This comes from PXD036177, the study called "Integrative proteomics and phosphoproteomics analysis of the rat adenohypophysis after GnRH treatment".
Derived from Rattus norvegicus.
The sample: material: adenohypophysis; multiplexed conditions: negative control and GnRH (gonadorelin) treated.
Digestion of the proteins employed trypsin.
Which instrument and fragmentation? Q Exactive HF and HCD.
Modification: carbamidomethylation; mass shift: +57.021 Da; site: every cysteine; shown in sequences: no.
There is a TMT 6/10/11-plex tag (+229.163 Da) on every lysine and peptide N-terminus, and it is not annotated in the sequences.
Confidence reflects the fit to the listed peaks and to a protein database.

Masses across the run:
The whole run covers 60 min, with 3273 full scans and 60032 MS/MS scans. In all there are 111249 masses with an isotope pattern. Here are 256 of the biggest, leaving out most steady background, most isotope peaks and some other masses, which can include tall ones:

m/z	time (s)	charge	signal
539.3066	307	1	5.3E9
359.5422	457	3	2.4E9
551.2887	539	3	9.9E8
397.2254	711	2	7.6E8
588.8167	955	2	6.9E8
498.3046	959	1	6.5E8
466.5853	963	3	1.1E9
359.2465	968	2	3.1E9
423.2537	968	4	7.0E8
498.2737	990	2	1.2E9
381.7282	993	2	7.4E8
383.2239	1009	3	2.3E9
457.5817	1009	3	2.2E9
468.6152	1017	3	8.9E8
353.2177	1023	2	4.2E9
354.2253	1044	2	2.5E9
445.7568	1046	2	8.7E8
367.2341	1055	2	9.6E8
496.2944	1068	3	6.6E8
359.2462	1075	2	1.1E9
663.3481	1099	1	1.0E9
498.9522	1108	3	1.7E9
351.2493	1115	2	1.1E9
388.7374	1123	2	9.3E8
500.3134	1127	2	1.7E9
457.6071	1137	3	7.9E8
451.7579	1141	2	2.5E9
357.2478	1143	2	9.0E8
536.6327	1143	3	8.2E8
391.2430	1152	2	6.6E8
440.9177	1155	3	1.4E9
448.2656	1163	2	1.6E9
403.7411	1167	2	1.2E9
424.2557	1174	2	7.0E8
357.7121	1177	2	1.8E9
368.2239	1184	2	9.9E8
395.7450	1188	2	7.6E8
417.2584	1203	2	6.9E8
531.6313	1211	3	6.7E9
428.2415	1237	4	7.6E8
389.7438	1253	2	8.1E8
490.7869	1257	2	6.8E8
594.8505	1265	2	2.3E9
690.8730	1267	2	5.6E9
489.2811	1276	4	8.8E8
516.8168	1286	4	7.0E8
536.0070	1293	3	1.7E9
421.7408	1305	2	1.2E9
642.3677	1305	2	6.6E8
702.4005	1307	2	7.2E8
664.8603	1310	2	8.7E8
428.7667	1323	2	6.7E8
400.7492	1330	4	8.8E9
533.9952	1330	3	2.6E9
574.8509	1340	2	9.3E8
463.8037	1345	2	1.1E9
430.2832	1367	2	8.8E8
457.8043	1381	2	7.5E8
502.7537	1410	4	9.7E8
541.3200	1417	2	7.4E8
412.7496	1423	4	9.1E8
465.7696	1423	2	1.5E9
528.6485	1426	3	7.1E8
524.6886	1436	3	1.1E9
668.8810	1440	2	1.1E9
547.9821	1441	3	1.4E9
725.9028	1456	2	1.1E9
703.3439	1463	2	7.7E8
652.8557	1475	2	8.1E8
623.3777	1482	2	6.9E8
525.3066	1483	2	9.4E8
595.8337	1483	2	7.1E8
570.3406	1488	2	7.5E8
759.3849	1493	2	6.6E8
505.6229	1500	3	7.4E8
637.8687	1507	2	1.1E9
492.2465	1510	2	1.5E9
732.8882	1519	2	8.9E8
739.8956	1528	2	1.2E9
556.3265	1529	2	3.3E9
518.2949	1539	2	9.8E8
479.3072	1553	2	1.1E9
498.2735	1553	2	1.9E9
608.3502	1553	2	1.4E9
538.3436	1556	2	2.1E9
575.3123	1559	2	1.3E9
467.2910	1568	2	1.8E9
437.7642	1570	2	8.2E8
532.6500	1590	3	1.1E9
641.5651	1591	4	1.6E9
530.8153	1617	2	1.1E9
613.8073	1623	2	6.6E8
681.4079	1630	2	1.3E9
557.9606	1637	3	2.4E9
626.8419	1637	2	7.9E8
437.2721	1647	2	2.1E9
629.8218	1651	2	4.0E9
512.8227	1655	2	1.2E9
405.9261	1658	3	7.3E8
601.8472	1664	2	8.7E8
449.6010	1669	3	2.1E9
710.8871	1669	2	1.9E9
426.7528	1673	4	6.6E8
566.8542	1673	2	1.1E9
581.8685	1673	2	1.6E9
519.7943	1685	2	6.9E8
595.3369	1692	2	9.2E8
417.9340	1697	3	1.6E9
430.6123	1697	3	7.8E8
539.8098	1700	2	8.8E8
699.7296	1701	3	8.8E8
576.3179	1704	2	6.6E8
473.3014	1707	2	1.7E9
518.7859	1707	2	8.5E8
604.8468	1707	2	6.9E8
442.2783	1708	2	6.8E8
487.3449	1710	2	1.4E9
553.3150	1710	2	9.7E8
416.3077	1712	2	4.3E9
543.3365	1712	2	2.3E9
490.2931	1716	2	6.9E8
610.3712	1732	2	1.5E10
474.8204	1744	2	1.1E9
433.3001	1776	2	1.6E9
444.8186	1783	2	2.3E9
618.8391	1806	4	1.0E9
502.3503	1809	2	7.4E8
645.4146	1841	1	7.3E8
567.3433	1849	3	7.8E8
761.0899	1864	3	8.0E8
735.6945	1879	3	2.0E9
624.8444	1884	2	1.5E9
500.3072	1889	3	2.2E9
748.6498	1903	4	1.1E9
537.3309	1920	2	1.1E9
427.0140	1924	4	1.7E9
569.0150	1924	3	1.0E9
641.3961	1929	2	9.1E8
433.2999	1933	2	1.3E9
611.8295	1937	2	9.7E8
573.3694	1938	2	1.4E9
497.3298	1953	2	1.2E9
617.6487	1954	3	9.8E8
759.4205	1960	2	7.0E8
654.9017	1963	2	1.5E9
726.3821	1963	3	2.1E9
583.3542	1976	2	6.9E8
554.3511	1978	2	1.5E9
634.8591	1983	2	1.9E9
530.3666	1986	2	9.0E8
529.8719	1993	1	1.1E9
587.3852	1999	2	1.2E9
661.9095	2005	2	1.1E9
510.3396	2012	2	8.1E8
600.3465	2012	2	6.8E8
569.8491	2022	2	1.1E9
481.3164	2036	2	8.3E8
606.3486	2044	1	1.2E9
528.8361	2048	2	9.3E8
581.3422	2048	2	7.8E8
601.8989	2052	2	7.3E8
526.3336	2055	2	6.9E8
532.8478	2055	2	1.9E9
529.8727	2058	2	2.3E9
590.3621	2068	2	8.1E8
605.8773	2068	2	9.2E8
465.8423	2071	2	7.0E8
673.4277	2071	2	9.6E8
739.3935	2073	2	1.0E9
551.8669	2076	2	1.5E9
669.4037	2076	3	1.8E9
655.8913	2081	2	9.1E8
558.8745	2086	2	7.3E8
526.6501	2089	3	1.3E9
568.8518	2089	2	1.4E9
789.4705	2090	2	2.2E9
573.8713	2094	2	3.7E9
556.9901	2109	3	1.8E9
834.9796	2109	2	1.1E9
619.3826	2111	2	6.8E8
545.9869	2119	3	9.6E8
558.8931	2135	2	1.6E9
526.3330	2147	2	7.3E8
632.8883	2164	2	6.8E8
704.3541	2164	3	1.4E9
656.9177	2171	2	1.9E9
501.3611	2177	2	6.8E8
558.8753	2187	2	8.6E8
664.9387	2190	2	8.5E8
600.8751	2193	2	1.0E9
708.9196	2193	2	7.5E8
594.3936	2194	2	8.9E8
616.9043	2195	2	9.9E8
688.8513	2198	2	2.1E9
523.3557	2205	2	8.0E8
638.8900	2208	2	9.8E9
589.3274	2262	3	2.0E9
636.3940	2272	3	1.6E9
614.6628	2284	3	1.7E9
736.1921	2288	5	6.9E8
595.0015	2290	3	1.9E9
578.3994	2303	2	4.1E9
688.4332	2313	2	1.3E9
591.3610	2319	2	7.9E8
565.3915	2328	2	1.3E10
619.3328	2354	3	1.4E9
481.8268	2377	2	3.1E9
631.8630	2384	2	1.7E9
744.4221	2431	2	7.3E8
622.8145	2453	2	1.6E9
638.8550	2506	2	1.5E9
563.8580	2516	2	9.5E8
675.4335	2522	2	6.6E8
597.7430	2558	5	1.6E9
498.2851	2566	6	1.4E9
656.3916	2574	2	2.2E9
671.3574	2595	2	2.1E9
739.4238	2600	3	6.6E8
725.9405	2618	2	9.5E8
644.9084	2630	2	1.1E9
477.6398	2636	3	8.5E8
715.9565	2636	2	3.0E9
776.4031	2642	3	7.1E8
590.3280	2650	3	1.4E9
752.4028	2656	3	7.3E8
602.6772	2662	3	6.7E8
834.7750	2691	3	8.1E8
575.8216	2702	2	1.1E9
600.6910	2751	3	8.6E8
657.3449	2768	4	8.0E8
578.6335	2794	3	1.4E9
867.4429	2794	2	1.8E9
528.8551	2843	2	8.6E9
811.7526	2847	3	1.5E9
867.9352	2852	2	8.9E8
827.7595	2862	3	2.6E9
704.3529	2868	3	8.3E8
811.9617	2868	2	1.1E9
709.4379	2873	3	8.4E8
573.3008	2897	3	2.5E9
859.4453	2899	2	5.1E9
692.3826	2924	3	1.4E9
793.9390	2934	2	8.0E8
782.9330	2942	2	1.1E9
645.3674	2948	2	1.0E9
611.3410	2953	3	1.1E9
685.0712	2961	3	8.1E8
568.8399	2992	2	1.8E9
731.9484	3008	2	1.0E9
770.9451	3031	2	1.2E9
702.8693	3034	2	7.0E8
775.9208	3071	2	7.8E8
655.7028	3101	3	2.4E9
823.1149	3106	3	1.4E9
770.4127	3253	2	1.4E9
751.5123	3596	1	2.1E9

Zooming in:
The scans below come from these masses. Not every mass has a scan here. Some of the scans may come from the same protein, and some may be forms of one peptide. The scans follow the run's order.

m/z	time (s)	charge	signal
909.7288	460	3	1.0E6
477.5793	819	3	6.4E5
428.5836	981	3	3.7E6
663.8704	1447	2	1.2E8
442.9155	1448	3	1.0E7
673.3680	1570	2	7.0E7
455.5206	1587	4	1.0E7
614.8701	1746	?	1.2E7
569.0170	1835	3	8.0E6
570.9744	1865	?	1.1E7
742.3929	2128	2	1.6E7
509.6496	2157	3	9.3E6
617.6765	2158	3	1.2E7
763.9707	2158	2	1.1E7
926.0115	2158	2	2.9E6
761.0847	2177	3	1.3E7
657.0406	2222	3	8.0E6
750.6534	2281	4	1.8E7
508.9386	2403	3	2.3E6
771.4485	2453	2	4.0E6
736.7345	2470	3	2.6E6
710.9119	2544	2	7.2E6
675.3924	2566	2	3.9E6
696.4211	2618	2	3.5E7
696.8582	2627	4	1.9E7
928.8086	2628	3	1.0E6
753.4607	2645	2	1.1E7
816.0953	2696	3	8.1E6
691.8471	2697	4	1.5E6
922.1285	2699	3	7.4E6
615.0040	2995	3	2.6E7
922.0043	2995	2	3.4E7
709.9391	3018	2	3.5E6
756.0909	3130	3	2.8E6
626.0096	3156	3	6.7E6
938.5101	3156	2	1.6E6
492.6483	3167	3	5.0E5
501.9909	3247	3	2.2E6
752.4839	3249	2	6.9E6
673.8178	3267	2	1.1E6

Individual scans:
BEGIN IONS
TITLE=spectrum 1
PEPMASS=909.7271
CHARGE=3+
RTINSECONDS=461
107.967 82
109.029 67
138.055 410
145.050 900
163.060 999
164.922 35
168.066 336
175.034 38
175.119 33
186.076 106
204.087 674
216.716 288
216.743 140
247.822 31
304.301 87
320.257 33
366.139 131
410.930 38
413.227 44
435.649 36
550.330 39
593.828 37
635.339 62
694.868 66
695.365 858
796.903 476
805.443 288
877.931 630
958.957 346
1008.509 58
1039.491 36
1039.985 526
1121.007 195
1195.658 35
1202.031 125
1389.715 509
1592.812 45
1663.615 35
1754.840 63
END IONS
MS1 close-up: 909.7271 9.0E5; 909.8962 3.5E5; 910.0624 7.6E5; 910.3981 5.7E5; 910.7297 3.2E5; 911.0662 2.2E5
Peptide matches: no reliable match

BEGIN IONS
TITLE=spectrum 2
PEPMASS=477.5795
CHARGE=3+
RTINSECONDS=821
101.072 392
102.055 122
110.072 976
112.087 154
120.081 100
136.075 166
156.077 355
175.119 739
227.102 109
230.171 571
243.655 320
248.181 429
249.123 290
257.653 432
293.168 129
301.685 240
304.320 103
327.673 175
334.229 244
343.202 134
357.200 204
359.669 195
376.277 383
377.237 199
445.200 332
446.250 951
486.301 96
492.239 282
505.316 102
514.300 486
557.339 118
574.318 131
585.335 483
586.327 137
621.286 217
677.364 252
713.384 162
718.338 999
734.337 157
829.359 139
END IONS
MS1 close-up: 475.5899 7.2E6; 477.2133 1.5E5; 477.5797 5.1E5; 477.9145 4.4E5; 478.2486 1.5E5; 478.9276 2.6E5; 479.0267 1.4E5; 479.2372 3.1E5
Peptide matches:
1. FHAQPETSER (high, 99%)
Fragment ions: y1 +R (175.119), y4 +TSE (492.239), y5 +E (621.286), y6 +P (718.338), y6^2 (359.669), b1 +F (377.237), b2 +H (514.300), b2^2 (257.653), b3 +A (585.335), b3^2 (293.168), b4 +Q (713.384), b4^2 (357.200), y7-NH3 (829.359), a2 (486.301), a3 (557.339), int PE (227.102), immonium Q (101.072), immonium E (102.055), immonium H (110.072), immonium R-NH3 (112.087), immonium F (120.081), cleaved tag (230.171)

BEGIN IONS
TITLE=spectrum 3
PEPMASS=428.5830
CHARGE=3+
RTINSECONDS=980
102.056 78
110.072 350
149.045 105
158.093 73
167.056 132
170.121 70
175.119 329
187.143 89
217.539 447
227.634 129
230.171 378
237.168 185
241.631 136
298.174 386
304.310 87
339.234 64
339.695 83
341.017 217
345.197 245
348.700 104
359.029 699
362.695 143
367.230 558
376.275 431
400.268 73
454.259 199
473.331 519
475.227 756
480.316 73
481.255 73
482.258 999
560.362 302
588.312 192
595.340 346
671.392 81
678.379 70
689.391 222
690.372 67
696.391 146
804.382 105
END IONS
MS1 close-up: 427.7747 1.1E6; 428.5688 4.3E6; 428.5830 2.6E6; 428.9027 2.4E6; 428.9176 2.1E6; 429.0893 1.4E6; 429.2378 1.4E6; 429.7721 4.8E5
Peptide matches:
1. DHIESPK (high, 99%)
Fragment ions: y1 +K (376.275), y2 +P (473.331), y2^2 (237.168), y3 +S (560.362), b1 +D (345.197), b2 +H (482.258), b2^2 (241.631), b3 +I (595.340), b3^2 (298.174), b4^2 +E (362.695), y4-H2O (671.392), a2 (454.259), immonium E (102.056), immonium H (110.072), cleaved tag (230.171)
Apparently also in the isolation window: HLDTIGNER/3 at m/z 428.57, with y1 (175.119), y4 (475.227), b2 (480.316), y5 (588.312), b4 (696.391), y7 (804.382)

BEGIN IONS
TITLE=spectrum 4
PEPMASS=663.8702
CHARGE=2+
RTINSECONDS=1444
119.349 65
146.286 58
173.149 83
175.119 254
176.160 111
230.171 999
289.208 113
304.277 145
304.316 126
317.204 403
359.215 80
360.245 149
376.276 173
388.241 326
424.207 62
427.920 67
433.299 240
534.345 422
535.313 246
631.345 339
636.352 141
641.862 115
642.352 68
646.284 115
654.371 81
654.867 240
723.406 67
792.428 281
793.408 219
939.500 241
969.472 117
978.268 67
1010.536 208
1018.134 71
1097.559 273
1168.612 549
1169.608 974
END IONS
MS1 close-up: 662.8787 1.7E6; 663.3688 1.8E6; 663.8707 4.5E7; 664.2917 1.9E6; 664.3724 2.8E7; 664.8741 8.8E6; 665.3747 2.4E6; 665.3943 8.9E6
Peptide matches:
1. SAFEETGK (high, 99%)
Fragment ions: y1 +K (376.276), y2 +G (433.299), y3 +T (534.345), y5 +EE (792.428), y6 +F (939.500), y7 +A (1010.536), b1 +S (317.204), b2 +A (388.241), b3 +F (535.313), a1 (289.208), a2 (360.245), precursor-H2O^2 (654.867), cleaved tag (230.171)

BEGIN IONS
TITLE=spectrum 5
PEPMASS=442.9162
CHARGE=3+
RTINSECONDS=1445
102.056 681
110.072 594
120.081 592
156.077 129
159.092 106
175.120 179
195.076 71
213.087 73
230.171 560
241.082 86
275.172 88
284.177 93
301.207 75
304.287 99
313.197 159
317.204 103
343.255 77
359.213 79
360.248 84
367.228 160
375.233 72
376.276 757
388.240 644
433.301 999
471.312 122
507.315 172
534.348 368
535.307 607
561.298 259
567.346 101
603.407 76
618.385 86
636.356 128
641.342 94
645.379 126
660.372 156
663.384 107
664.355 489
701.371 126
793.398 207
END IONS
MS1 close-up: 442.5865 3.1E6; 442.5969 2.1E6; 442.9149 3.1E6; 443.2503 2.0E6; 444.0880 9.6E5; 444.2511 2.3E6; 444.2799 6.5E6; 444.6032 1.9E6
The same neutral mass as scan 4, at another charge and at about the same time. Shared peaks include that scan's b1, b2, b3, y1, y2 and y3.
Peptide matches:
1. SAFEETGK (high, 99%)
Fragment ions: y1 +K (376.276), y2 +G (433.301), y3 +T (534.348), y4 +E (663.384), b1 +S (317.204), b2 +A (388.240), b3 +F (535.307), b4 +E (664.355), b5 +E (793.398), y4-H2O (645.379), a2 (360.248), a3 (507.315), a4 (636.356), immonium E (102.056), immonium F (120.081), cleaved tag (230.171)

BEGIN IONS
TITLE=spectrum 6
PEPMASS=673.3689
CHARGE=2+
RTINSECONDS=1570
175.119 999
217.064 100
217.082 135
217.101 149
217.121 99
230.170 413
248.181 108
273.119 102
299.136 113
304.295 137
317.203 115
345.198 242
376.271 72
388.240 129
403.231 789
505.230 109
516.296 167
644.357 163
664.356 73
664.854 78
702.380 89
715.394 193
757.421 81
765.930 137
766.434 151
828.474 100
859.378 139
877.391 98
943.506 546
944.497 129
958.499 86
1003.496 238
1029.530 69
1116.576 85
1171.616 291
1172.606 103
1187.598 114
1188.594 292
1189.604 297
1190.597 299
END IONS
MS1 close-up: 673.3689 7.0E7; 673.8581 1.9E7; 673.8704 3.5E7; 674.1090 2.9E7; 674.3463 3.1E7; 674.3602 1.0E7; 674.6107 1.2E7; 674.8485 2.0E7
Peptide matches:
1. SAQQALDLDR (high, 99%)
Fragment ions: y1 +R (175.119), y3 +LD (403.231), y6 +ALD (702.380), y8 +QQ (958.499), y9 +A (1029.530), b1 +S (317.203), b2 +A (388.240), b3 +Q (516.296), b4 +Q (644.357), b5 +A (715.394), b6 +L (828.474), b7 +D (943.506), b9 +LD (1171.616), y2-NH3 (273.119), precursor-H2O^2 (664.356), precursor-NH3^2 (664.854), cleaved tag (230.170)

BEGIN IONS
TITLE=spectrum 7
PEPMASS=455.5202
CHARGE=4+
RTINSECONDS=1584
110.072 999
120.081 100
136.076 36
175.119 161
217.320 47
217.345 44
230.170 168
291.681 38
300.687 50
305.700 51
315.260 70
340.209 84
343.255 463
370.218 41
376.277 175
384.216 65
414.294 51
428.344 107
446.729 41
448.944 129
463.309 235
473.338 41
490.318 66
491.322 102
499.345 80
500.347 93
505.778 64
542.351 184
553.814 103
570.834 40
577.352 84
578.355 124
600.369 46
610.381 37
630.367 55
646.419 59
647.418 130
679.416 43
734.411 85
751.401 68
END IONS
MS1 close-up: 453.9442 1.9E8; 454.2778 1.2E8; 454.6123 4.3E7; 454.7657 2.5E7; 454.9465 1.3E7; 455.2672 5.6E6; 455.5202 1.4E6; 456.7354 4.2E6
Peptide matches:
1. ALQHLQGELHSK (high, 98%)
Fragment ions: y1 +K (376.277), y2 +S (463.309), y3 +H (600.369), y3^2 (300.687), y8^2 (570.834), b2 +AL (414.294), b3 +Q (542.351), b4 +H (679.416), b4^2 (340.209), b8^2 (553.814), y3-H2O^2 (291.681), y7-NH3^2 (505.778), immonium H (110.072), cleaved tag (230.170)
Apparently also in the isolation window: GVLFHSGGK/3 at m/z 453.94, with y3 (490.318), b3 (499.345), y4 (577.352), b4 (646.419)

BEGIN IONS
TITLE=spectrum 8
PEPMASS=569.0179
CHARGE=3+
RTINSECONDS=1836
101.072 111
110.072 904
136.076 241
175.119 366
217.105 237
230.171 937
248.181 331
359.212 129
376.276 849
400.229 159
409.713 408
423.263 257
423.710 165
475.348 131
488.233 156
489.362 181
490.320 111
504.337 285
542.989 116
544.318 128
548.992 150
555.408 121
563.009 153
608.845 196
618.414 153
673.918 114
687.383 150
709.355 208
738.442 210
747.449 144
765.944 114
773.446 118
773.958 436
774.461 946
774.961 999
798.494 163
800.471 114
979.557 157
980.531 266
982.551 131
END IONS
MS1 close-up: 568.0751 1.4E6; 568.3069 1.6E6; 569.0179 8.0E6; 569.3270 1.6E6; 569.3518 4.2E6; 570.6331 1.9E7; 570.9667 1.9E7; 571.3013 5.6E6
Peptide matches:
1. EKEIEELK (fairly high, 90%)
2. EKELEELK (very low, 10%)
The I/L forms fit the peaks equally well.
Fragment ions (top candidate): y1 +K (376.276), y2 +L (489.362), y3 +E (618.414), y4 +E (747.449), y7^2 +KEI (673.918), b1 +E (359.212), b3^2 +KE (423.263), b5^2 +IE (544.318), b6^2 +E (608.845), precursor-H2O^3 (563.009), cleaved tag (230.171)

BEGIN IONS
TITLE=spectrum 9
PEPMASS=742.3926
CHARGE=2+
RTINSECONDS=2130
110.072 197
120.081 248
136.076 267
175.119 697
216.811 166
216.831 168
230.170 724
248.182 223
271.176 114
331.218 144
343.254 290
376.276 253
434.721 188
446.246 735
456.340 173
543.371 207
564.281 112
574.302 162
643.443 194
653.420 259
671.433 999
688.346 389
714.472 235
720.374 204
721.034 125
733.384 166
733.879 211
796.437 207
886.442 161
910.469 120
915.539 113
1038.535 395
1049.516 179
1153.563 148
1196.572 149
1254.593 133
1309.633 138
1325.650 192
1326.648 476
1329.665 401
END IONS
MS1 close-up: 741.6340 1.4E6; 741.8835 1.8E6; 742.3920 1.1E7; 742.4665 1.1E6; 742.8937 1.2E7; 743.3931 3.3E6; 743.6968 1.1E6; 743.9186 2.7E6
Peptide matches:
1. TDQNPTYFLR (high, 99%)
Fragment ions: y1 +R (175.119), y6 (796.437), y7 +N (910.469), y8 +Q (1038.535), y9 +D (1153.563), b1 +T (331.218), b2 +D (446.246), b3 +Q (574.302), b4 +N (688.346), b6 +PT (886.442), b7 +Y (1049.516), b8 +F (1196.572), y2-NH3 (271.176), precursor-H2O^2 (733.384), precursor-NH3^2 (733.879), immonium F (120.081), immonium Y (136.076), cleaved tag (230.170)

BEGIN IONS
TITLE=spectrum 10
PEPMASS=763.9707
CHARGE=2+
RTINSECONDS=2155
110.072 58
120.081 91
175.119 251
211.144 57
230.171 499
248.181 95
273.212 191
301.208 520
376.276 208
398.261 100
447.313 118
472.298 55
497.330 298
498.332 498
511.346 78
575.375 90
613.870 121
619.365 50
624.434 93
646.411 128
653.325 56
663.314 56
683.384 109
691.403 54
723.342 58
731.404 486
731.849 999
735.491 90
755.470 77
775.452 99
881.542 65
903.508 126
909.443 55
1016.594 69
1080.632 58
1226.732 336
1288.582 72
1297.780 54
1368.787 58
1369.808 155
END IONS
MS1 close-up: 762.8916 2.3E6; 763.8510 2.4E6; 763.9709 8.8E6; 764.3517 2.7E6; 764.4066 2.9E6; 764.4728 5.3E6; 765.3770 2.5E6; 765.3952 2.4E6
Peptide matches:
1. APLLQEAQAK (high, 99%)
Fragment ions: y1 +K (376.276), y2 +A (447.313), y3 +Q (575.375), y4 +A (646.411), y5 +E (775.452), y6 +Q (903.508), y7 +L (1016.594), y9 +PL (1226.732), y9^2 (613.870), b1 +A (301.208), b2 +P (398.261), b3 +L (511.346), b4 +L (624.434), b8 (1080.632), a1 (273.212), cleaved tag (230.171)

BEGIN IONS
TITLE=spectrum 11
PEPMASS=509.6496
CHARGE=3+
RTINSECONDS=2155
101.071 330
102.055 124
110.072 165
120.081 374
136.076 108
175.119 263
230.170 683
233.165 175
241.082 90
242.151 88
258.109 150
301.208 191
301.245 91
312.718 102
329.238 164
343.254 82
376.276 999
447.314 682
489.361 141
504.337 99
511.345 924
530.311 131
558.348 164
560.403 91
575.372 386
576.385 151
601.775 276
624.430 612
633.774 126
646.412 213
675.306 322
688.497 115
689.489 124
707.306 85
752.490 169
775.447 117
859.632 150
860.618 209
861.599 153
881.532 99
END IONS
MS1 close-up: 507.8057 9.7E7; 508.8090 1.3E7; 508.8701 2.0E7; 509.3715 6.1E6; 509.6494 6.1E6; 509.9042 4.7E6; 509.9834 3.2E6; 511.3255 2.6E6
The same neutral mass as scan 10, in a different charge state and at about the same time. The peaks in common include scan 10's b1, b3, b4, y1, y2, y3, y4 and y5.
Peptide matches:
1. APLLQEAQAK (high, 99%)
Fragment ions: y1 +K (376.276), y2 +A (447.314), y3 +Q (575.372), y4 +A (646.412), y5 +E (775.447), b1 +A (301.208), b3 +PL (511.345), b4 +L (624.430), b5 +Q (752.490), b6 +E (881.532), y3-NH3 (558.348), int LQ (242.151), int QE (258.109), immonium Q (101.071), immonium E (102.055), cleaved tag (230.170)

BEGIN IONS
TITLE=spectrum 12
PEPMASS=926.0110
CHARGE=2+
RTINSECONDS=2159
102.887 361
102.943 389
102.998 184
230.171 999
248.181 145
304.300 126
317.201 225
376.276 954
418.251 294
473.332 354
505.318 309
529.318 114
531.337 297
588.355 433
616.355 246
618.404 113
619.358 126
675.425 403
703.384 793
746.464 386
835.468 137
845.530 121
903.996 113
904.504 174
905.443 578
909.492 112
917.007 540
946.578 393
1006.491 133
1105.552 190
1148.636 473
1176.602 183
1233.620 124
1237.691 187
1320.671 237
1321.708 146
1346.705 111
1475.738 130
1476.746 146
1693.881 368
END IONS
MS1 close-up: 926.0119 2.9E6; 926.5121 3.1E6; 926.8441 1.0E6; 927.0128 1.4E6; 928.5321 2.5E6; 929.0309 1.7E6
Peptide matches:
1. STLGDSDTVAGLEK (high, 99%)
Fragment ions: y1 +K (376.276), y2 +E (505.318), y3 +L (618.404), y4 +G (675.425), y5 +A (746.464), y6 +V (845.530), y7 +T (946.578), y9 +SD (1148.636), b1 +S (317.201), b2 +T (418.251), b3 +L (531.337), b4 +G (588.355), b5 +D (703.384), b7 +SD (905.443), b8 +T (1006.491), b9 +V (1105.552), b10 +A (1176.602), b11 +G (1233.620), b12 +L (1346.705), b13 +E (1475.738), precursor-H2O^2 (917.007), cleaved tag (230.171), b13 M+1 (1476.746)

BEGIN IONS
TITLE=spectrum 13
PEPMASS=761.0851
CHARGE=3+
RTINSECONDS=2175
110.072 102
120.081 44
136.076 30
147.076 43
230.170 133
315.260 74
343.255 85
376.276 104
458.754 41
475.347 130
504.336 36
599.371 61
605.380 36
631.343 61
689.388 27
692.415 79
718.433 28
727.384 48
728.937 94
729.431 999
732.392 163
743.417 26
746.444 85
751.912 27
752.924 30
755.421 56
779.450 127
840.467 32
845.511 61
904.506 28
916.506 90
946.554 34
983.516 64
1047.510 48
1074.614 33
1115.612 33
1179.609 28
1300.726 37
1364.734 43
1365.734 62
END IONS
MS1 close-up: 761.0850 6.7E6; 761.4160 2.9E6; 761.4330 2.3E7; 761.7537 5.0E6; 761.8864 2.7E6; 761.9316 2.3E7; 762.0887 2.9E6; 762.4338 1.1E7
Peptide matches:
1. GAIQFVTQYQHSSTQK (high, 99%)
Fragment ions: y1 +K (376.276), y2 +Q (504.336), y3 +T (605.380), y4 +S (692.415), y5 +S (779.450), y6 +H (916.506), y6^2 (458.754), b4 (599.371), b5 +F (746.444), b6 +V (845.511), b7 +T (946.554), b8 +Q (1074.614), b10 +YQ (1365.734), b11^2 +H (751.912), precursor-NH3^3 (755.421), immonium H (110.072), immonium F (120.081), immonium Y (136.076), cleaved tag (230.170)
Apparently also in the isolation window: IM[Oxidation]QWQDVK/2 at m/z 761.43, with y2 (475.347), y4 (718.433), y5 (904.506), b6 (1047.510), y7 (1179.609)

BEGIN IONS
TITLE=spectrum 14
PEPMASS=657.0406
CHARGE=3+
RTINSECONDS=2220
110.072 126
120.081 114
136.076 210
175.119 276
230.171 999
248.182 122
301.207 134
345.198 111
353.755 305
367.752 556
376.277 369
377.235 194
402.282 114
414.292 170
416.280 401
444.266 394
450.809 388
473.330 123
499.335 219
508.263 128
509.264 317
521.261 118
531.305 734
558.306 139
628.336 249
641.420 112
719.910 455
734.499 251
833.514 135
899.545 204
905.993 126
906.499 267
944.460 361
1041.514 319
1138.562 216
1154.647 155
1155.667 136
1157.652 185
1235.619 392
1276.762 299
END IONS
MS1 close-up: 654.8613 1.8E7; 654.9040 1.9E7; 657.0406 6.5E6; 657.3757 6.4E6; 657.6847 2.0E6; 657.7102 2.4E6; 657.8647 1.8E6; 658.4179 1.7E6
Peptide matches:
1. FKPPPPNSDIGWR (high, 99%)
Fragment ions: y1 +R (175.119), y4 +IGW (531.305), y8 (944.460), y9 +P (1041.514), y9^2 (521.261), y10 +P (1138.562), y11 +P (1235.619), b1 +F (377.235), b2 +K (734.499), b2^2 (367.752), b3^2 +P (416.280), b9^2 (719.910), immonium F (120.081), cleaved tag (230.171)

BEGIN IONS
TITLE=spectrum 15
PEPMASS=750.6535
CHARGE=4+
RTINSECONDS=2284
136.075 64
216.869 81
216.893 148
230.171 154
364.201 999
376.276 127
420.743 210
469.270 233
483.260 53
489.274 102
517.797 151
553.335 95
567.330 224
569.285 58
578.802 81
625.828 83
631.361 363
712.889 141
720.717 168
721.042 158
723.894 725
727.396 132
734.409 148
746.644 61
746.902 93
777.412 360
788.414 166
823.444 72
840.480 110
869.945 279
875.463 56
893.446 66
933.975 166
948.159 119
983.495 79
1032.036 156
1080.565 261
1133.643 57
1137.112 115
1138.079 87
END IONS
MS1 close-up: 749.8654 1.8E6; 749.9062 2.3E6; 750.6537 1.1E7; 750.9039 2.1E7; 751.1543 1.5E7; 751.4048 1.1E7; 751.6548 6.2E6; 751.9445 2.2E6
Peptide matches:
1. ERPDLPPVQYEPVLCSRPTCK (high, 99%)
Fragment ions: y1 +K (376.276), y4 +PTC (734.409), y6^2 +SR (489.274), y7^2 +C (569.285), y8^2 +L (625.828), y10^2 +PV (723.894), y11^2 +E (788.414), y12^2 +Y (869.945), y13^2 +Q (933.975), y15^2 +PV (1032.036), y16^2 +P (1080.565), y16^3 (720.717), y17^2 +L (1137.112), b4 (727.396), b4^2 (364.201), b5 +L (840.480), b5^2 (420.743), b6^2 +P (469.270), b7^2 +P (517.797), b8 +V (1133.643), b8^2 (567.330), b9^2 +Q (631.361), b10^2 +Y (712.889), b11^2 +E (777.412), b5-NH3 (823.444), immonium Y (136.075), cleaved tag (230.171)

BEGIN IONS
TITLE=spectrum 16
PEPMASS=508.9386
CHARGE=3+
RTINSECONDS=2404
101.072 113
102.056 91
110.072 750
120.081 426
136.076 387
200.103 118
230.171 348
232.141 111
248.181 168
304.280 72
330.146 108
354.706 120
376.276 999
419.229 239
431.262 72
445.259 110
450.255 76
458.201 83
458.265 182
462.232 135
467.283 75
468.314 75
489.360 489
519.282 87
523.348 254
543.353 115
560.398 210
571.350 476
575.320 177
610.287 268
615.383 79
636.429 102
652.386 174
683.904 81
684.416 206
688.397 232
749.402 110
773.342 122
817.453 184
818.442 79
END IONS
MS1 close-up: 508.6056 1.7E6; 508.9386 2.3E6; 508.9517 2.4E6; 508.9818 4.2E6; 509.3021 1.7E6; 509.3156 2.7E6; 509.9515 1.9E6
Peptide matches:
1. GYCYVEFK at M+1 (high, 99%)
Fragment ions: y1 +K (376.276), y2 +F (523.348), y3 +E (652.386), b2 +GY (450.255), b3 +C (610.287), b4 +Y (773.342), immonium E (102.056), immonium F (120.081), immonium Y (136.076), cleaved tag (230.171)

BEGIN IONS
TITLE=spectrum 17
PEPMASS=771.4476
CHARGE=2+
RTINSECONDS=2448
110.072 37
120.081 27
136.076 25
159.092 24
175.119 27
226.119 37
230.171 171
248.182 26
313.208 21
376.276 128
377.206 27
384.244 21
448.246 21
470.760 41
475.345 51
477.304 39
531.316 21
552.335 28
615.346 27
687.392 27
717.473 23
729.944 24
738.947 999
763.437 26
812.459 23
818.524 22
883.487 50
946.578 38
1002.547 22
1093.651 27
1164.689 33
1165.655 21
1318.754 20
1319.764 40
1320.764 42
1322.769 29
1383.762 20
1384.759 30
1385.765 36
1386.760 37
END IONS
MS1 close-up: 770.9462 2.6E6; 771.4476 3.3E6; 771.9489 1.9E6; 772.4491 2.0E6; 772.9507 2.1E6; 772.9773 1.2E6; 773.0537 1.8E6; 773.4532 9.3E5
Peptide matches:
1. M[Oxidation]AFGATLEVK at M+1 (high, 99%)
Fragment ions: y1 +K (376.276), y2 +V (475.345), y4 +LE (717.473), y5 +T (818.524), y7 +GA (946.578), y8 +F (1093.651), y9 +A (1164.689), b1 +M[Oxidation] (377.206), b2 +A (448.246), b2-CH4SO (384.244), b3-CH4SO (531.316), b8-CH4SO (1002.547), precursor-CH4SO^2 (738.947), immonium F (120.081), cleaved tag (230.171)

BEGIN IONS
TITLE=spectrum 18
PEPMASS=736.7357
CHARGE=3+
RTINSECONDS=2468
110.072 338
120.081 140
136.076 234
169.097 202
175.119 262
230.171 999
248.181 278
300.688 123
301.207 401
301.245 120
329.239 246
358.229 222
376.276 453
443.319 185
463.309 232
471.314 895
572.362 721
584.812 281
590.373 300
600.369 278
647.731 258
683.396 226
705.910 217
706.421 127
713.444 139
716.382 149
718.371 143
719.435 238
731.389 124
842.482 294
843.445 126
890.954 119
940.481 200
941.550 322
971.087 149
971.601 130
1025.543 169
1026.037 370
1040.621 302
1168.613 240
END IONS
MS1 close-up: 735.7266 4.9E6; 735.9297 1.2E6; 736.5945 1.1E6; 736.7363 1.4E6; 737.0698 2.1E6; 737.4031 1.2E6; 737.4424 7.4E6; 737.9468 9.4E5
Peptide matches:
1. VVGYEGSSKPFFYNR (fairly high, 90%)
Fragment ions: y1 +R (175.119), y10^2 (716.382), y13^2 +GYE (890.954), y14^2 +V (940.481), b1 +V (329.239), b9^2 (683.396), a1 (301.245), immonium F (120.081), immonium Y (136.076), cleaved tag (230.171)
Apparently also in the isolation window: VGLVDEVVPEDQVHSK/3 at m/z 736.75, with y1 (376.276), y2 (463.309), y3 (600.369), b5 (713.444), b6 (842.482), b7 (941.550), b8 (1040.621), y8 (1168.613)

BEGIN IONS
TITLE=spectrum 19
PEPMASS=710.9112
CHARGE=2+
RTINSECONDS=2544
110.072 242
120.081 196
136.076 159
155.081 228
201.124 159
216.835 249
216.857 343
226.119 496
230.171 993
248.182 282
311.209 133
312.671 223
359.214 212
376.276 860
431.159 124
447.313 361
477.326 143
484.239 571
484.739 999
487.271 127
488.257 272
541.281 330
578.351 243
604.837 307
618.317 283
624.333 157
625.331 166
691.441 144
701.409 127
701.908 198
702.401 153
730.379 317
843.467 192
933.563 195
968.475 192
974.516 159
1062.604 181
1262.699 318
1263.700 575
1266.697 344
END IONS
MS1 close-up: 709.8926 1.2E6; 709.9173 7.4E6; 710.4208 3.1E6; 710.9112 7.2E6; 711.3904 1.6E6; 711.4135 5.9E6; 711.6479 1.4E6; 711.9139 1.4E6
Peptide matches:
1. EELELMAK (high, 99%)
Fragment ions: y1 +K (376.276), y2 +A (447.313), y3 +M (578.351), y4 +L (691.441), y6 +LE (933.563), y7 +E (1062.604), b1 +E (359.214), b2 +E (488.257), b4 +LE (730.379), b5 +L (843.467), b6 +M (974.516), precursor-H2O^2 (701.908), precursor-NH3^2 (702.401), cleaved tag (230.171)

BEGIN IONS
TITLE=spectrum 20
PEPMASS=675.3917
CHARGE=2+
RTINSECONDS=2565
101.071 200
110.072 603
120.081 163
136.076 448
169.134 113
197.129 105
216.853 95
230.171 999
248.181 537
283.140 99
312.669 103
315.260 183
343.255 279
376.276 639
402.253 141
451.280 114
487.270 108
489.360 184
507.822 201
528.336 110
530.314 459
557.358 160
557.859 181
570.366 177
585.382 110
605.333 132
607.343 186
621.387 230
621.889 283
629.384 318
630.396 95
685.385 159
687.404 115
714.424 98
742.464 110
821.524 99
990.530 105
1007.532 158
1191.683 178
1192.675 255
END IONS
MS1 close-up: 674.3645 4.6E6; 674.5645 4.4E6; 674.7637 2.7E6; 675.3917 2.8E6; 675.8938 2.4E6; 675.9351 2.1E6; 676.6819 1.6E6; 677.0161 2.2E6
Peptide matches:
1. ILEEMEK (fairly high, 85%)
2. LLEEMEK (very low, 10%)
The I/L forms fit the peaks equally well.
Fragment ions (top candidate): y1 +K (376.276), y6 (1007.532), b1 +I (343.255), b3 +LE (585.382), b4 +E (714.424), a1 (315.260), cleaved tag (230.171)

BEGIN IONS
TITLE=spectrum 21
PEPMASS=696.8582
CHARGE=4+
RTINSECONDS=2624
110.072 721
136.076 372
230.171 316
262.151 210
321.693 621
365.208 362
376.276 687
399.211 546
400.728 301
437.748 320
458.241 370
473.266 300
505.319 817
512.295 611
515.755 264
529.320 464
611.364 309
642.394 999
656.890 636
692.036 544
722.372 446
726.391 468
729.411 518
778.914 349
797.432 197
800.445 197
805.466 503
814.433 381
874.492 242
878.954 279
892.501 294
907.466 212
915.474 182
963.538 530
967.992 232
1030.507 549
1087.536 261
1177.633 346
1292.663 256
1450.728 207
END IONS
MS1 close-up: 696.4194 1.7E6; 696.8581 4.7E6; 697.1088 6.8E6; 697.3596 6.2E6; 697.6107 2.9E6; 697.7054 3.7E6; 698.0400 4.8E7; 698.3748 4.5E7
Peptide matches:
1. YLLEGTAEAHELAEGSSADVLHSR (high, 99%)
Fragment ions: y2 +SR (262.151), y3 +H (399.211), y4 +L (512.295), y5 +V (611.364), y6 +D (726.391), y7 +A (797.432), b5 (805.466), b9 (1177.633), b11^2 +HE (722.372), b12^2 +L (778.914), b13^2 +A (814.433), b14^2 +E (878.954), b15^2 +G (907.466), b19^2 (1087.536), immonium H (110.072), immonium Y (136.076), cleaved tag (230.171)

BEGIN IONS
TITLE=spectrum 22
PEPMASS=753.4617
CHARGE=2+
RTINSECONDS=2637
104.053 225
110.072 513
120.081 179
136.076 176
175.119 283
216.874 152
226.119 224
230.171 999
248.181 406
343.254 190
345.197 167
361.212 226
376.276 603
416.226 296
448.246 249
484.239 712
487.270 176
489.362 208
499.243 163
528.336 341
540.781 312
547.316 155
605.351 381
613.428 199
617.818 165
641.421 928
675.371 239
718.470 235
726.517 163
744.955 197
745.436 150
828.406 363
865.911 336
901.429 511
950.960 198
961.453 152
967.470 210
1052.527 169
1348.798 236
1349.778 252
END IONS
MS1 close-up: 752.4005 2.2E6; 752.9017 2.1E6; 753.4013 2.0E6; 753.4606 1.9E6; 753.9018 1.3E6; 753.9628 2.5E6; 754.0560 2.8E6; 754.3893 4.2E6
Peptide matches:
1. MSVQLTQLK (high, 99%)
Fragment ions: y1 +K (376.276), y2 +L (489.362), y4 +TQ (718.470), b1 +M (361.212), b2 +S (448.246), b3 +V (547.316), b4 +Q (675.371), precursor-NH3^2 (744.955), immonium M (104.053), cleaved tag (230.171)

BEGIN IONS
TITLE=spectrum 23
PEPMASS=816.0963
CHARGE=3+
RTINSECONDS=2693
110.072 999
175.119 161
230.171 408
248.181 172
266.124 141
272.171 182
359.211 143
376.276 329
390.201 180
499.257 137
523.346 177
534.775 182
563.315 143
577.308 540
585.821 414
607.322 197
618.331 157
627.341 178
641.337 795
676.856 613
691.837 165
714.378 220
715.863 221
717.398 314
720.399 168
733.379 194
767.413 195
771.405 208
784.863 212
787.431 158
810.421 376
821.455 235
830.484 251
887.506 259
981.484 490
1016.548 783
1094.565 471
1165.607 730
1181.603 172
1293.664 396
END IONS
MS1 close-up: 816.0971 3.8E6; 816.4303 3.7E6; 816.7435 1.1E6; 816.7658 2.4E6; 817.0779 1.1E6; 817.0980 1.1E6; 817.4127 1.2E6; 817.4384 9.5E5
Peptide matches:
1. EATSVLGEHQALCTITSFPR (high, 99%)
Fragment ions: y1 +R (175.119), y2 +P (272.171), y5 +TSF (607.322), y6 +I (720.399), y7 +T (821.455), y8 +C (981.484), y9 +L (1094.565), y10 +A (1165.607), y11 +Q (1293.664), y12^2 +H (715.863), b1 +E (359.211), b4 +ATS (618.331), b5 +V (717.398), b6 +L (830.484), b7 +G (887.506), b8 +E (1016.548), b9^2 +H (577.308), b10^2 +Q (641.337), b11^2 +A (676.856), precursor-NH3^3 (810.421), int HQ (266.124), immonium H (110.072), cleaved tag (230.171)

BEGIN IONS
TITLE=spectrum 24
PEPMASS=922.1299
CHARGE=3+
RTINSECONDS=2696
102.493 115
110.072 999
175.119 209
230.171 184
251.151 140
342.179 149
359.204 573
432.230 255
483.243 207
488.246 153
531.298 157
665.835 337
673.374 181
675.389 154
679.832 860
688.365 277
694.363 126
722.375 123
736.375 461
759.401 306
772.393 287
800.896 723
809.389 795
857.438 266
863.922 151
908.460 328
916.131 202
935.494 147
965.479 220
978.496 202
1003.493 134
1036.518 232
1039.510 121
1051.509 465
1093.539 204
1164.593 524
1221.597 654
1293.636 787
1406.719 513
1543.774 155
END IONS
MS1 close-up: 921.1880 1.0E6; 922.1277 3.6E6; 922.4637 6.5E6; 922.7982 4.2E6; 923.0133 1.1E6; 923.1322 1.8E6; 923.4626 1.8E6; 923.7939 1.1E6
Peptide matches:
1. SDVYDVGAGQHLELEYASLEPSR (high, 99%)
Fragment ions: y1 +R (175.119), y3 +PS (359.204), y4 +E (488.246), y6 +SL (688.365), y7 +A (759.401), y9 +EY (1051.509), y10 +L (1164.593), y11 +E (1293.636), y12 +L (1406.719), y13 +H (1543.774), y13^2 (772.393), y18^2 (978.496), b2 +SD (432.230), b3 +V (531.298), b4 +Y (694.363), b5 +D (809.389), b6 +V (908.460), b7 +G (965.479), b8 +A (1036.518), b9 +G (1093.539), b10 +Q (1221.597), b11^2 +H (679.832), b12^2 +L (736.375), b13^2 +E (800.896), b14^2 +L (857.438), b16^2 +EY (1003.493), y3-NH3 (342.179), precursor-H2O^3 (916.131), int HL (251.151), immonium H (110.072), cleaved tag (230.171)

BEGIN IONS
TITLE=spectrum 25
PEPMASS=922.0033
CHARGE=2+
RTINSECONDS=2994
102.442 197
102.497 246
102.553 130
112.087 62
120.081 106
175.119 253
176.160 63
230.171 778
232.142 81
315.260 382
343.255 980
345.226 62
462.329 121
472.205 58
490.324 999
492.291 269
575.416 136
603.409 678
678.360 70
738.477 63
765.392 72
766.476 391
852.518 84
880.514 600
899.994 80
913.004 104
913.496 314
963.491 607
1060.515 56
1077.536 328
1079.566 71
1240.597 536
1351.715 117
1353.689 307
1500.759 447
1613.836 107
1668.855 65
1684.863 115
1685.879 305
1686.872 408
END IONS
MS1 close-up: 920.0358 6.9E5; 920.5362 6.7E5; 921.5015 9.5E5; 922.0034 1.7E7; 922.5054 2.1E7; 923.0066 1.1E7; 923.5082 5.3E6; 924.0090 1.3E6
Peptide matches:
1. LFIYNPTSGEFLGR (high, 99%)
Fragment ions: y1 +R (175.119), y2 +G (232.142), y3 +L (345.226), y4 +F (492.291), y6 +GE (678.360), y7 +S (765.392), y9 +PT (963.491), y10 +N (1077.536), y11 +Y (1240.597), y12 +I (1353.689), y13 +F (1500.759), b1 +L (343.255), b2 +F (490.324), b3 +I (603.409), b4 +Y (766.476), b5 +N (880.514), b10 (1351.715), y10-NH3 (1060.515), a1 (315.260), a2 (462.329), a3 (575.416), a4 (738.477), a5 (852.518), precursor-H2O^2 (913.004), precursor-NH3^2 (913.496), int PTSGE (472.205), immonium R-NH3 (112.087), immonium F (120.081), cleaved tag (230.171)

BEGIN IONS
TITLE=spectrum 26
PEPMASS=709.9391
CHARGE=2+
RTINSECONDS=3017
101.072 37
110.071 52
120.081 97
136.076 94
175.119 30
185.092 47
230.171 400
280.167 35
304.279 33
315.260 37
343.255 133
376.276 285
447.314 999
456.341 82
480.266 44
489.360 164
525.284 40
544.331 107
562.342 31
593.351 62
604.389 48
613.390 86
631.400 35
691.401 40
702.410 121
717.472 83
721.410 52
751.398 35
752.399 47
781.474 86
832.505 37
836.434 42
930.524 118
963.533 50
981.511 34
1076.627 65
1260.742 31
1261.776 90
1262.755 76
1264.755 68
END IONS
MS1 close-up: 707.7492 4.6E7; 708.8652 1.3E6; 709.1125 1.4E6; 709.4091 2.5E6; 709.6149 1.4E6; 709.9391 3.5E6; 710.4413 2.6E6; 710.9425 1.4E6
Peptide matches:
1. LLMDIDLK (high, 99%)
Fragment ions: y1 +K (376.276), y2 +L (489.360), y3 +D (604.389), y4 +I (717.472), y5 +D (832.505), y6 +M (963.533), y7 +L (1076.627), b1 +L (343.255), b2 +L (456.341), b4 +MD (702.410), b6 +ID (930.524), a1 (315.260), cleaved tag (230.171)

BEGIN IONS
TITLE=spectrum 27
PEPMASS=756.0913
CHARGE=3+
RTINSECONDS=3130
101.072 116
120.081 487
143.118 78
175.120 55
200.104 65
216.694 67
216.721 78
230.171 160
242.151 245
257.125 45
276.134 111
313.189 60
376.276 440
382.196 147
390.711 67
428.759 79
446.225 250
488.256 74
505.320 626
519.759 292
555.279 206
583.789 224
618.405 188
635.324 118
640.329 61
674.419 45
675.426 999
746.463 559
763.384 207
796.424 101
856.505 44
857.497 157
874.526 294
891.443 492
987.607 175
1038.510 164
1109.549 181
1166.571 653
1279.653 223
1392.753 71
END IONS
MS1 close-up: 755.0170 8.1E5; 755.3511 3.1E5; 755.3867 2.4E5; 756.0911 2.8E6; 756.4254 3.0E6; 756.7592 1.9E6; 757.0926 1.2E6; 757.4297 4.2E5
Peptide matches:
1. EEFQQFAGILQAGIEK (high, 99%)
Fragment ions: y1 +K (376.276), y2 +E (505.320), y3 +I (618.405), y4 +G (675.426), y5 +A (746.463), y6 +Q (874.526), y7 +L (987.607), b2 +EE (488.256), b3 +F (635.324), b4 +Q (763.384), b5 +Q (891.443), b6 +F (1038.510), b7 +A (1109.549), b8 +G (1166.571), b9 +I (1279.653), y6-H2O (856.505), y6-NH3 (857.497), y6-H2O^2 (428.759), int QA (200.104), int LQ (242.151), int QQ (257.125), int FQ (276.134), int LQA (313.189), immonium Q (101.072), immonium F (120.081), cleaved tag (230.171)

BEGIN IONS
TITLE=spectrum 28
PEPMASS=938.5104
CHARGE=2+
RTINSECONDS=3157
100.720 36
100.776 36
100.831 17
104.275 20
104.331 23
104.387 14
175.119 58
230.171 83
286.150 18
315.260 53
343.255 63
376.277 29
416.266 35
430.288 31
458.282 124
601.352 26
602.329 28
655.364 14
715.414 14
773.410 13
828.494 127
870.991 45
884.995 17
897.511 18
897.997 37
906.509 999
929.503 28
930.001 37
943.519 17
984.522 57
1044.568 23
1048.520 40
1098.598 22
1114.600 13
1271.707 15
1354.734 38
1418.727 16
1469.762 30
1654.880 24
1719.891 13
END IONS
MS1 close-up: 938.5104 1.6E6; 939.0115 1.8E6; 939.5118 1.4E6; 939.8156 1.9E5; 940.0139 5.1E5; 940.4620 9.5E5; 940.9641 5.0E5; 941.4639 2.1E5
Peptide matches:
1. IDM[Oxidation]NLTDLLGELQR (high, 99%)
Fragment ions: y1 +R (175.119), y3 +LQ (416.266), y5 +GE (602.329), y6 +L (715.414), y7 +L (828.494), y8 +D (943.519), y9 +T (1044.568), y11 +NL (1271.707), y12 +M[Oxidation] (1418.727), b1 +I (343.255), b2 +D (458.282), b7 (1048.520), y2-NH3 (286.150), y12-CH4SO (1354.734), y13-CH4SO (1469.762), b4-CH4SO (655.364), b7-CH4SO (984.522), a1 (315.260), a2 (430.288), precursor-CH4SO^2 (906.509), precursor-H2O^2 (929.503), precursor-NH3^2 (930.001), cleaved tag (230.171)

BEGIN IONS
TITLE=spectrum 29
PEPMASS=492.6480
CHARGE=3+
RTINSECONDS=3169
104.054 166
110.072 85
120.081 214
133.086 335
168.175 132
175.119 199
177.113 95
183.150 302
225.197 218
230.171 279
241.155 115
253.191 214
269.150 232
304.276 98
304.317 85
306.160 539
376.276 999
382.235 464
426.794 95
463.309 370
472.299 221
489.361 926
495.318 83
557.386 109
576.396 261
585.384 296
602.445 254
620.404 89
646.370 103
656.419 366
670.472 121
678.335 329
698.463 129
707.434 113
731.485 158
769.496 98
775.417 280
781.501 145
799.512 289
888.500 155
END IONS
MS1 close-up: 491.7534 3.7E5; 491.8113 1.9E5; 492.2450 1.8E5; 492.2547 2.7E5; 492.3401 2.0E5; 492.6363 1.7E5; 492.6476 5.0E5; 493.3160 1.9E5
Peptide matches:
1. LELALSMIK (high, 99%)
Fragment ions: y1 +K (376.276), y2 +I (489.361), y3 +M (620.404), y4 +S (707.434), b2 +LE (472.299), b3 +L (585.384), b4 +A (656.419), a3 (557.386), immonium M (104.054), cleaved tag (230.171)

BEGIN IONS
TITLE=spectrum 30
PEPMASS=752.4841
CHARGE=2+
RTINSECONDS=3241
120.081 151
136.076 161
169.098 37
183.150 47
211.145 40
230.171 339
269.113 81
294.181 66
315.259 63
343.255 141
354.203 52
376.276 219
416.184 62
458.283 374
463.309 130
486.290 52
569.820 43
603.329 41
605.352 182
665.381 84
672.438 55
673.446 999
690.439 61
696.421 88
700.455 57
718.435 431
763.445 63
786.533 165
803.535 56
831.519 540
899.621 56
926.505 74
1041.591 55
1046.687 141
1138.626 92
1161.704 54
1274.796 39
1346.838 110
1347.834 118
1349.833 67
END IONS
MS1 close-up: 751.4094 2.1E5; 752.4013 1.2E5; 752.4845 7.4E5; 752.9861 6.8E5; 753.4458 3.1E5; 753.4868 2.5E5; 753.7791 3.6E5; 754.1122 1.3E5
Peptide matches:
1. LDFLIPLSK (high, 99%)
Fragment ions: y1 +K (376.276), y2 +S (463.309), y4 +PL (673.446), y5 +I (786.533), y6 +L (899.621), y7 +F (1046.687), y8 +D (1161.704), b1 +L (343.255), b2 +D (458.283), b3 +F (605.352), b4 +L (718.435), b5 +I (831.519), a1 (315.259), a4 (690.439), int IP-CO (183.150), int IP (211.145), immonium F (120.081), cleaved tag (230.171)
Apparently also in the isolation window: AGQPLPLTLPPELVPPSFR/3 at m/z 753.45, with b3 (486.290), y5 (603.329), b5 (696.421), y10 (1138.626)

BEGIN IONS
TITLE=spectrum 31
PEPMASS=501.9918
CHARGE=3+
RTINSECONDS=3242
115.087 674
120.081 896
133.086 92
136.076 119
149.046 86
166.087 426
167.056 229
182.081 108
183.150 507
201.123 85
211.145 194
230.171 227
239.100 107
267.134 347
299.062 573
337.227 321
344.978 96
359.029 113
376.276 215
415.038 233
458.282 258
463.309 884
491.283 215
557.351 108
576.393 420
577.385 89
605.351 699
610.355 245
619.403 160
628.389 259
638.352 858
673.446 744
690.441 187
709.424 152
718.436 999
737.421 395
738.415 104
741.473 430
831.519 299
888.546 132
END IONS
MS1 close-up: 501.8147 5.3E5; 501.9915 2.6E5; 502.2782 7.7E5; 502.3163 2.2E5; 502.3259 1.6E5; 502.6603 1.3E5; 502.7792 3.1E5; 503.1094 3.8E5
The same neutral mass as scan 30, in a different charge state and at about the same time. Recurring here: scan 30's b2, b3, b4, b5, y1, y2 and y4.
Peptide matches:
1. LDFLIPLSK (high, 99%)
Fragment ions: y1 +K (376.276), y2 +S (463.309), y3 +L (576.393), y4 +P (673.446), y4^2 (337.227), b2 +LD (458.282), b3 +F (605.351), b4 +L (718.436), b5 +I (831.519), a4 (690.441), int IP-CO (183.150), int LS (201.123), int IP (211.145), immonium F (120.081), cleaved tag (230.171)

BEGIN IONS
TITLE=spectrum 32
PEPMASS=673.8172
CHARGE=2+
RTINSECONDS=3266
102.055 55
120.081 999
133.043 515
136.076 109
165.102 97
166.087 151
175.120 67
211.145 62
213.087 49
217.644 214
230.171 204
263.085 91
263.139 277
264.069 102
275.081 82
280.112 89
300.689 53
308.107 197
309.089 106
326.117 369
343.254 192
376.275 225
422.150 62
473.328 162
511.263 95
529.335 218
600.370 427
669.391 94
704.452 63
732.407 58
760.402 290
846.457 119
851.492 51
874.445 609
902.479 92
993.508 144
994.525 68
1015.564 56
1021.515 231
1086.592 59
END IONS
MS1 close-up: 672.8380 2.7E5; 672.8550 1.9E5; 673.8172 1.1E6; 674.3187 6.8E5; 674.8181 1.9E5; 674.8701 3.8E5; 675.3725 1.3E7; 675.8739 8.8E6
Peptide matches:
1. LWACNFCF (high, 99%)
Fragment ions: y1 +F (166.087), y2 +C (326.117), b1 +L (343.254), b2 +W (529.335), b3 +A (600.370), b4 +C (760.402), b5 +N (874.445), b6 +F (1021.515), y2-H2O (308.107), a4 (732.407), int CN (275.081), int CNF (422.150), immonium F (120.081), immonium C(cam) (133.043), cleaved tag (230.171)

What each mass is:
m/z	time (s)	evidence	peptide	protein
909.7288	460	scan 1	no label	-
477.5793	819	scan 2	FHAQPETSER	RCG51764, isoform CRA_e (A6K3C3)
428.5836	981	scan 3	DHIESPK	Camsap2
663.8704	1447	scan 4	SAFEETGK	Cnpy3
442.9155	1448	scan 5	SAFEETGK	Cnpy3
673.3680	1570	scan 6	SAQQALDLDR	Sart3
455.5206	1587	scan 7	ALQHLQGELHSK	RCG51764, isoform CRA_e (A6K3C3)
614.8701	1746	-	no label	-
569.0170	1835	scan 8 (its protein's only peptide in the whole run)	EKEIEELK	Nasp (or a close relative) (rests on one peptide)
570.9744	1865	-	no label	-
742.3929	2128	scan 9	TDQNPTYFLR	Nt5dc3
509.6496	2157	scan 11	APLLQEAQAK	Nt5dc3
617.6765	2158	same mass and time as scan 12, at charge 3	STLGDSDTVAGLEK	RCG51764, isoform CRA_e (A6K3C3)
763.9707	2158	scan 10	APLLQEAQAK	Nt5dc3
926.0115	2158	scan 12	STLGDSDTVAGLEK	RCG51764, isoform CRA_e (A6K3C3)
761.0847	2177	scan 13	GAIQFVTQYQHSSTQK	Sec23b
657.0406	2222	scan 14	FKPPPPNSDIGWR	Gclc
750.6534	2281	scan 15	ERPDLPPVQYEPVLCSRPTCK	Sec23b
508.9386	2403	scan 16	GYCYVEFK at M+1	Sart3
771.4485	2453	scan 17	M[Oxidation]AFGATLEVK at M+1	Sec23b
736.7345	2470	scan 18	VVGYEGSSKPFFYNR	Vps13c
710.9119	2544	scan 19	EELELMAK	RCG51764, isoform CRA_e (A6K3C3)
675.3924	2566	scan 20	ILEEMEK	Camsap2
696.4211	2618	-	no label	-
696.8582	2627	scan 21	YLLEGTAEAHELAEGSSADVLHSR	Vps13c
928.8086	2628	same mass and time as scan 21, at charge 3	YLLEGTAEAHELAEGSSADVLHSR	Vps13c
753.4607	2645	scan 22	MSVQLTQLK	Vps13c
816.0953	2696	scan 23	EATSVLGEHQALCTITSFPR	Gclc
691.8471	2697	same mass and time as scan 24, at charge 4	SDVYDVGAGQHLELEYASLEPSR	Vps13c
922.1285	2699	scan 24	SDVYDVGAGQHLELEYASLEPSR	Vps13c
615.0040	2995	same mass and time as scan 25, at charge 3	LFIYNPTSGEFLGR	Atp1b3
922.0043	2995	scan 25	LFIYNPTSGEFLGR	Atp1b3
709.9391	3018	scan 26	LLMDIDLK	Vps13c
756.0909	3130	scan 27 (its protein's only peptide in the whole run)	EEFQQFAGILQAGIEK	Cryz (rests on one peptide)
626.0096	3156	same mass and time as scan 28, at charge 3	IDM[Oxidation]NLTDLLGELQR	Sec23b
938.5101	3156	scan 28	IDM[Oxidation]NLTDLLGELQR	Sec23b
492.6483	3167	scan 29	LELALSMIK	RCG51764, isoform CRA_e (A6K3C3)
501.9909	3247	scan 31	LDFLIPLSK	Gclc
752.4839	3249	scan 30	LDFLIPLSK	Gclc
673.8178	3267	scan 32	LWACNFCF	Sec23b

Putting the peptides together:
- Scans 2, 7, 12, 19 and 29: 5 peptides of RCG51764, isoform CRA_e (rCG_51764, A6K3C3). These scans cover residues 288-296, 565-576, 904-917, 924-931 and 1008-1017 of its 2488 residues.
- Scans 3 and 20: 2 peptides of Calmodulin-regulated spectrin-associated protein 2 (Camsap2, D4AEC2). These scans cover residues 1253-1259 and 1367-1373 of its 1470 residues.
- Scans 6 and 16: 2 peptides of Spliceosome associated factor 3, U4/U6 recycling protein (Sart3, D3ZAS8). These scans cover residues 763-770 and 774-783 of its 978 residues.
- Scans 9, 10 and 11: 2 peptides of 5'-nucleotidase domain containing 3 (Nt5dc3, D3ZAI6). These scans cover residues 480-489 and 537-546 of its 546 residues.
- Scans 13, 15, 17, 28 and 32: 5 peptides of Protein transport protein SEC23 (Sec23b, A0A8I5ZKS5). These scans cover residues 47-67, 82-89, 238-251, 402-411 and 479-494 of its 767 residues.
- Scans 14, 23, 30 and 31: 3 peptides of Glutamate--cysteine ligase catalytic subunit (Gclc, P19468). These scans cover residues 130-149, 411-423 and 457-465 of its 637 residues.
- Scans 18, 21, 22, 24 and 26: 5 peptides of Vacuolar protein sorting 13 homolog C (Vps13c, A0A8I5ZMR7). These scans cover residues 1728-1735, 1781-1789, 2423-2445, 2654-2677 and 2894-2908 of its 3718 residues.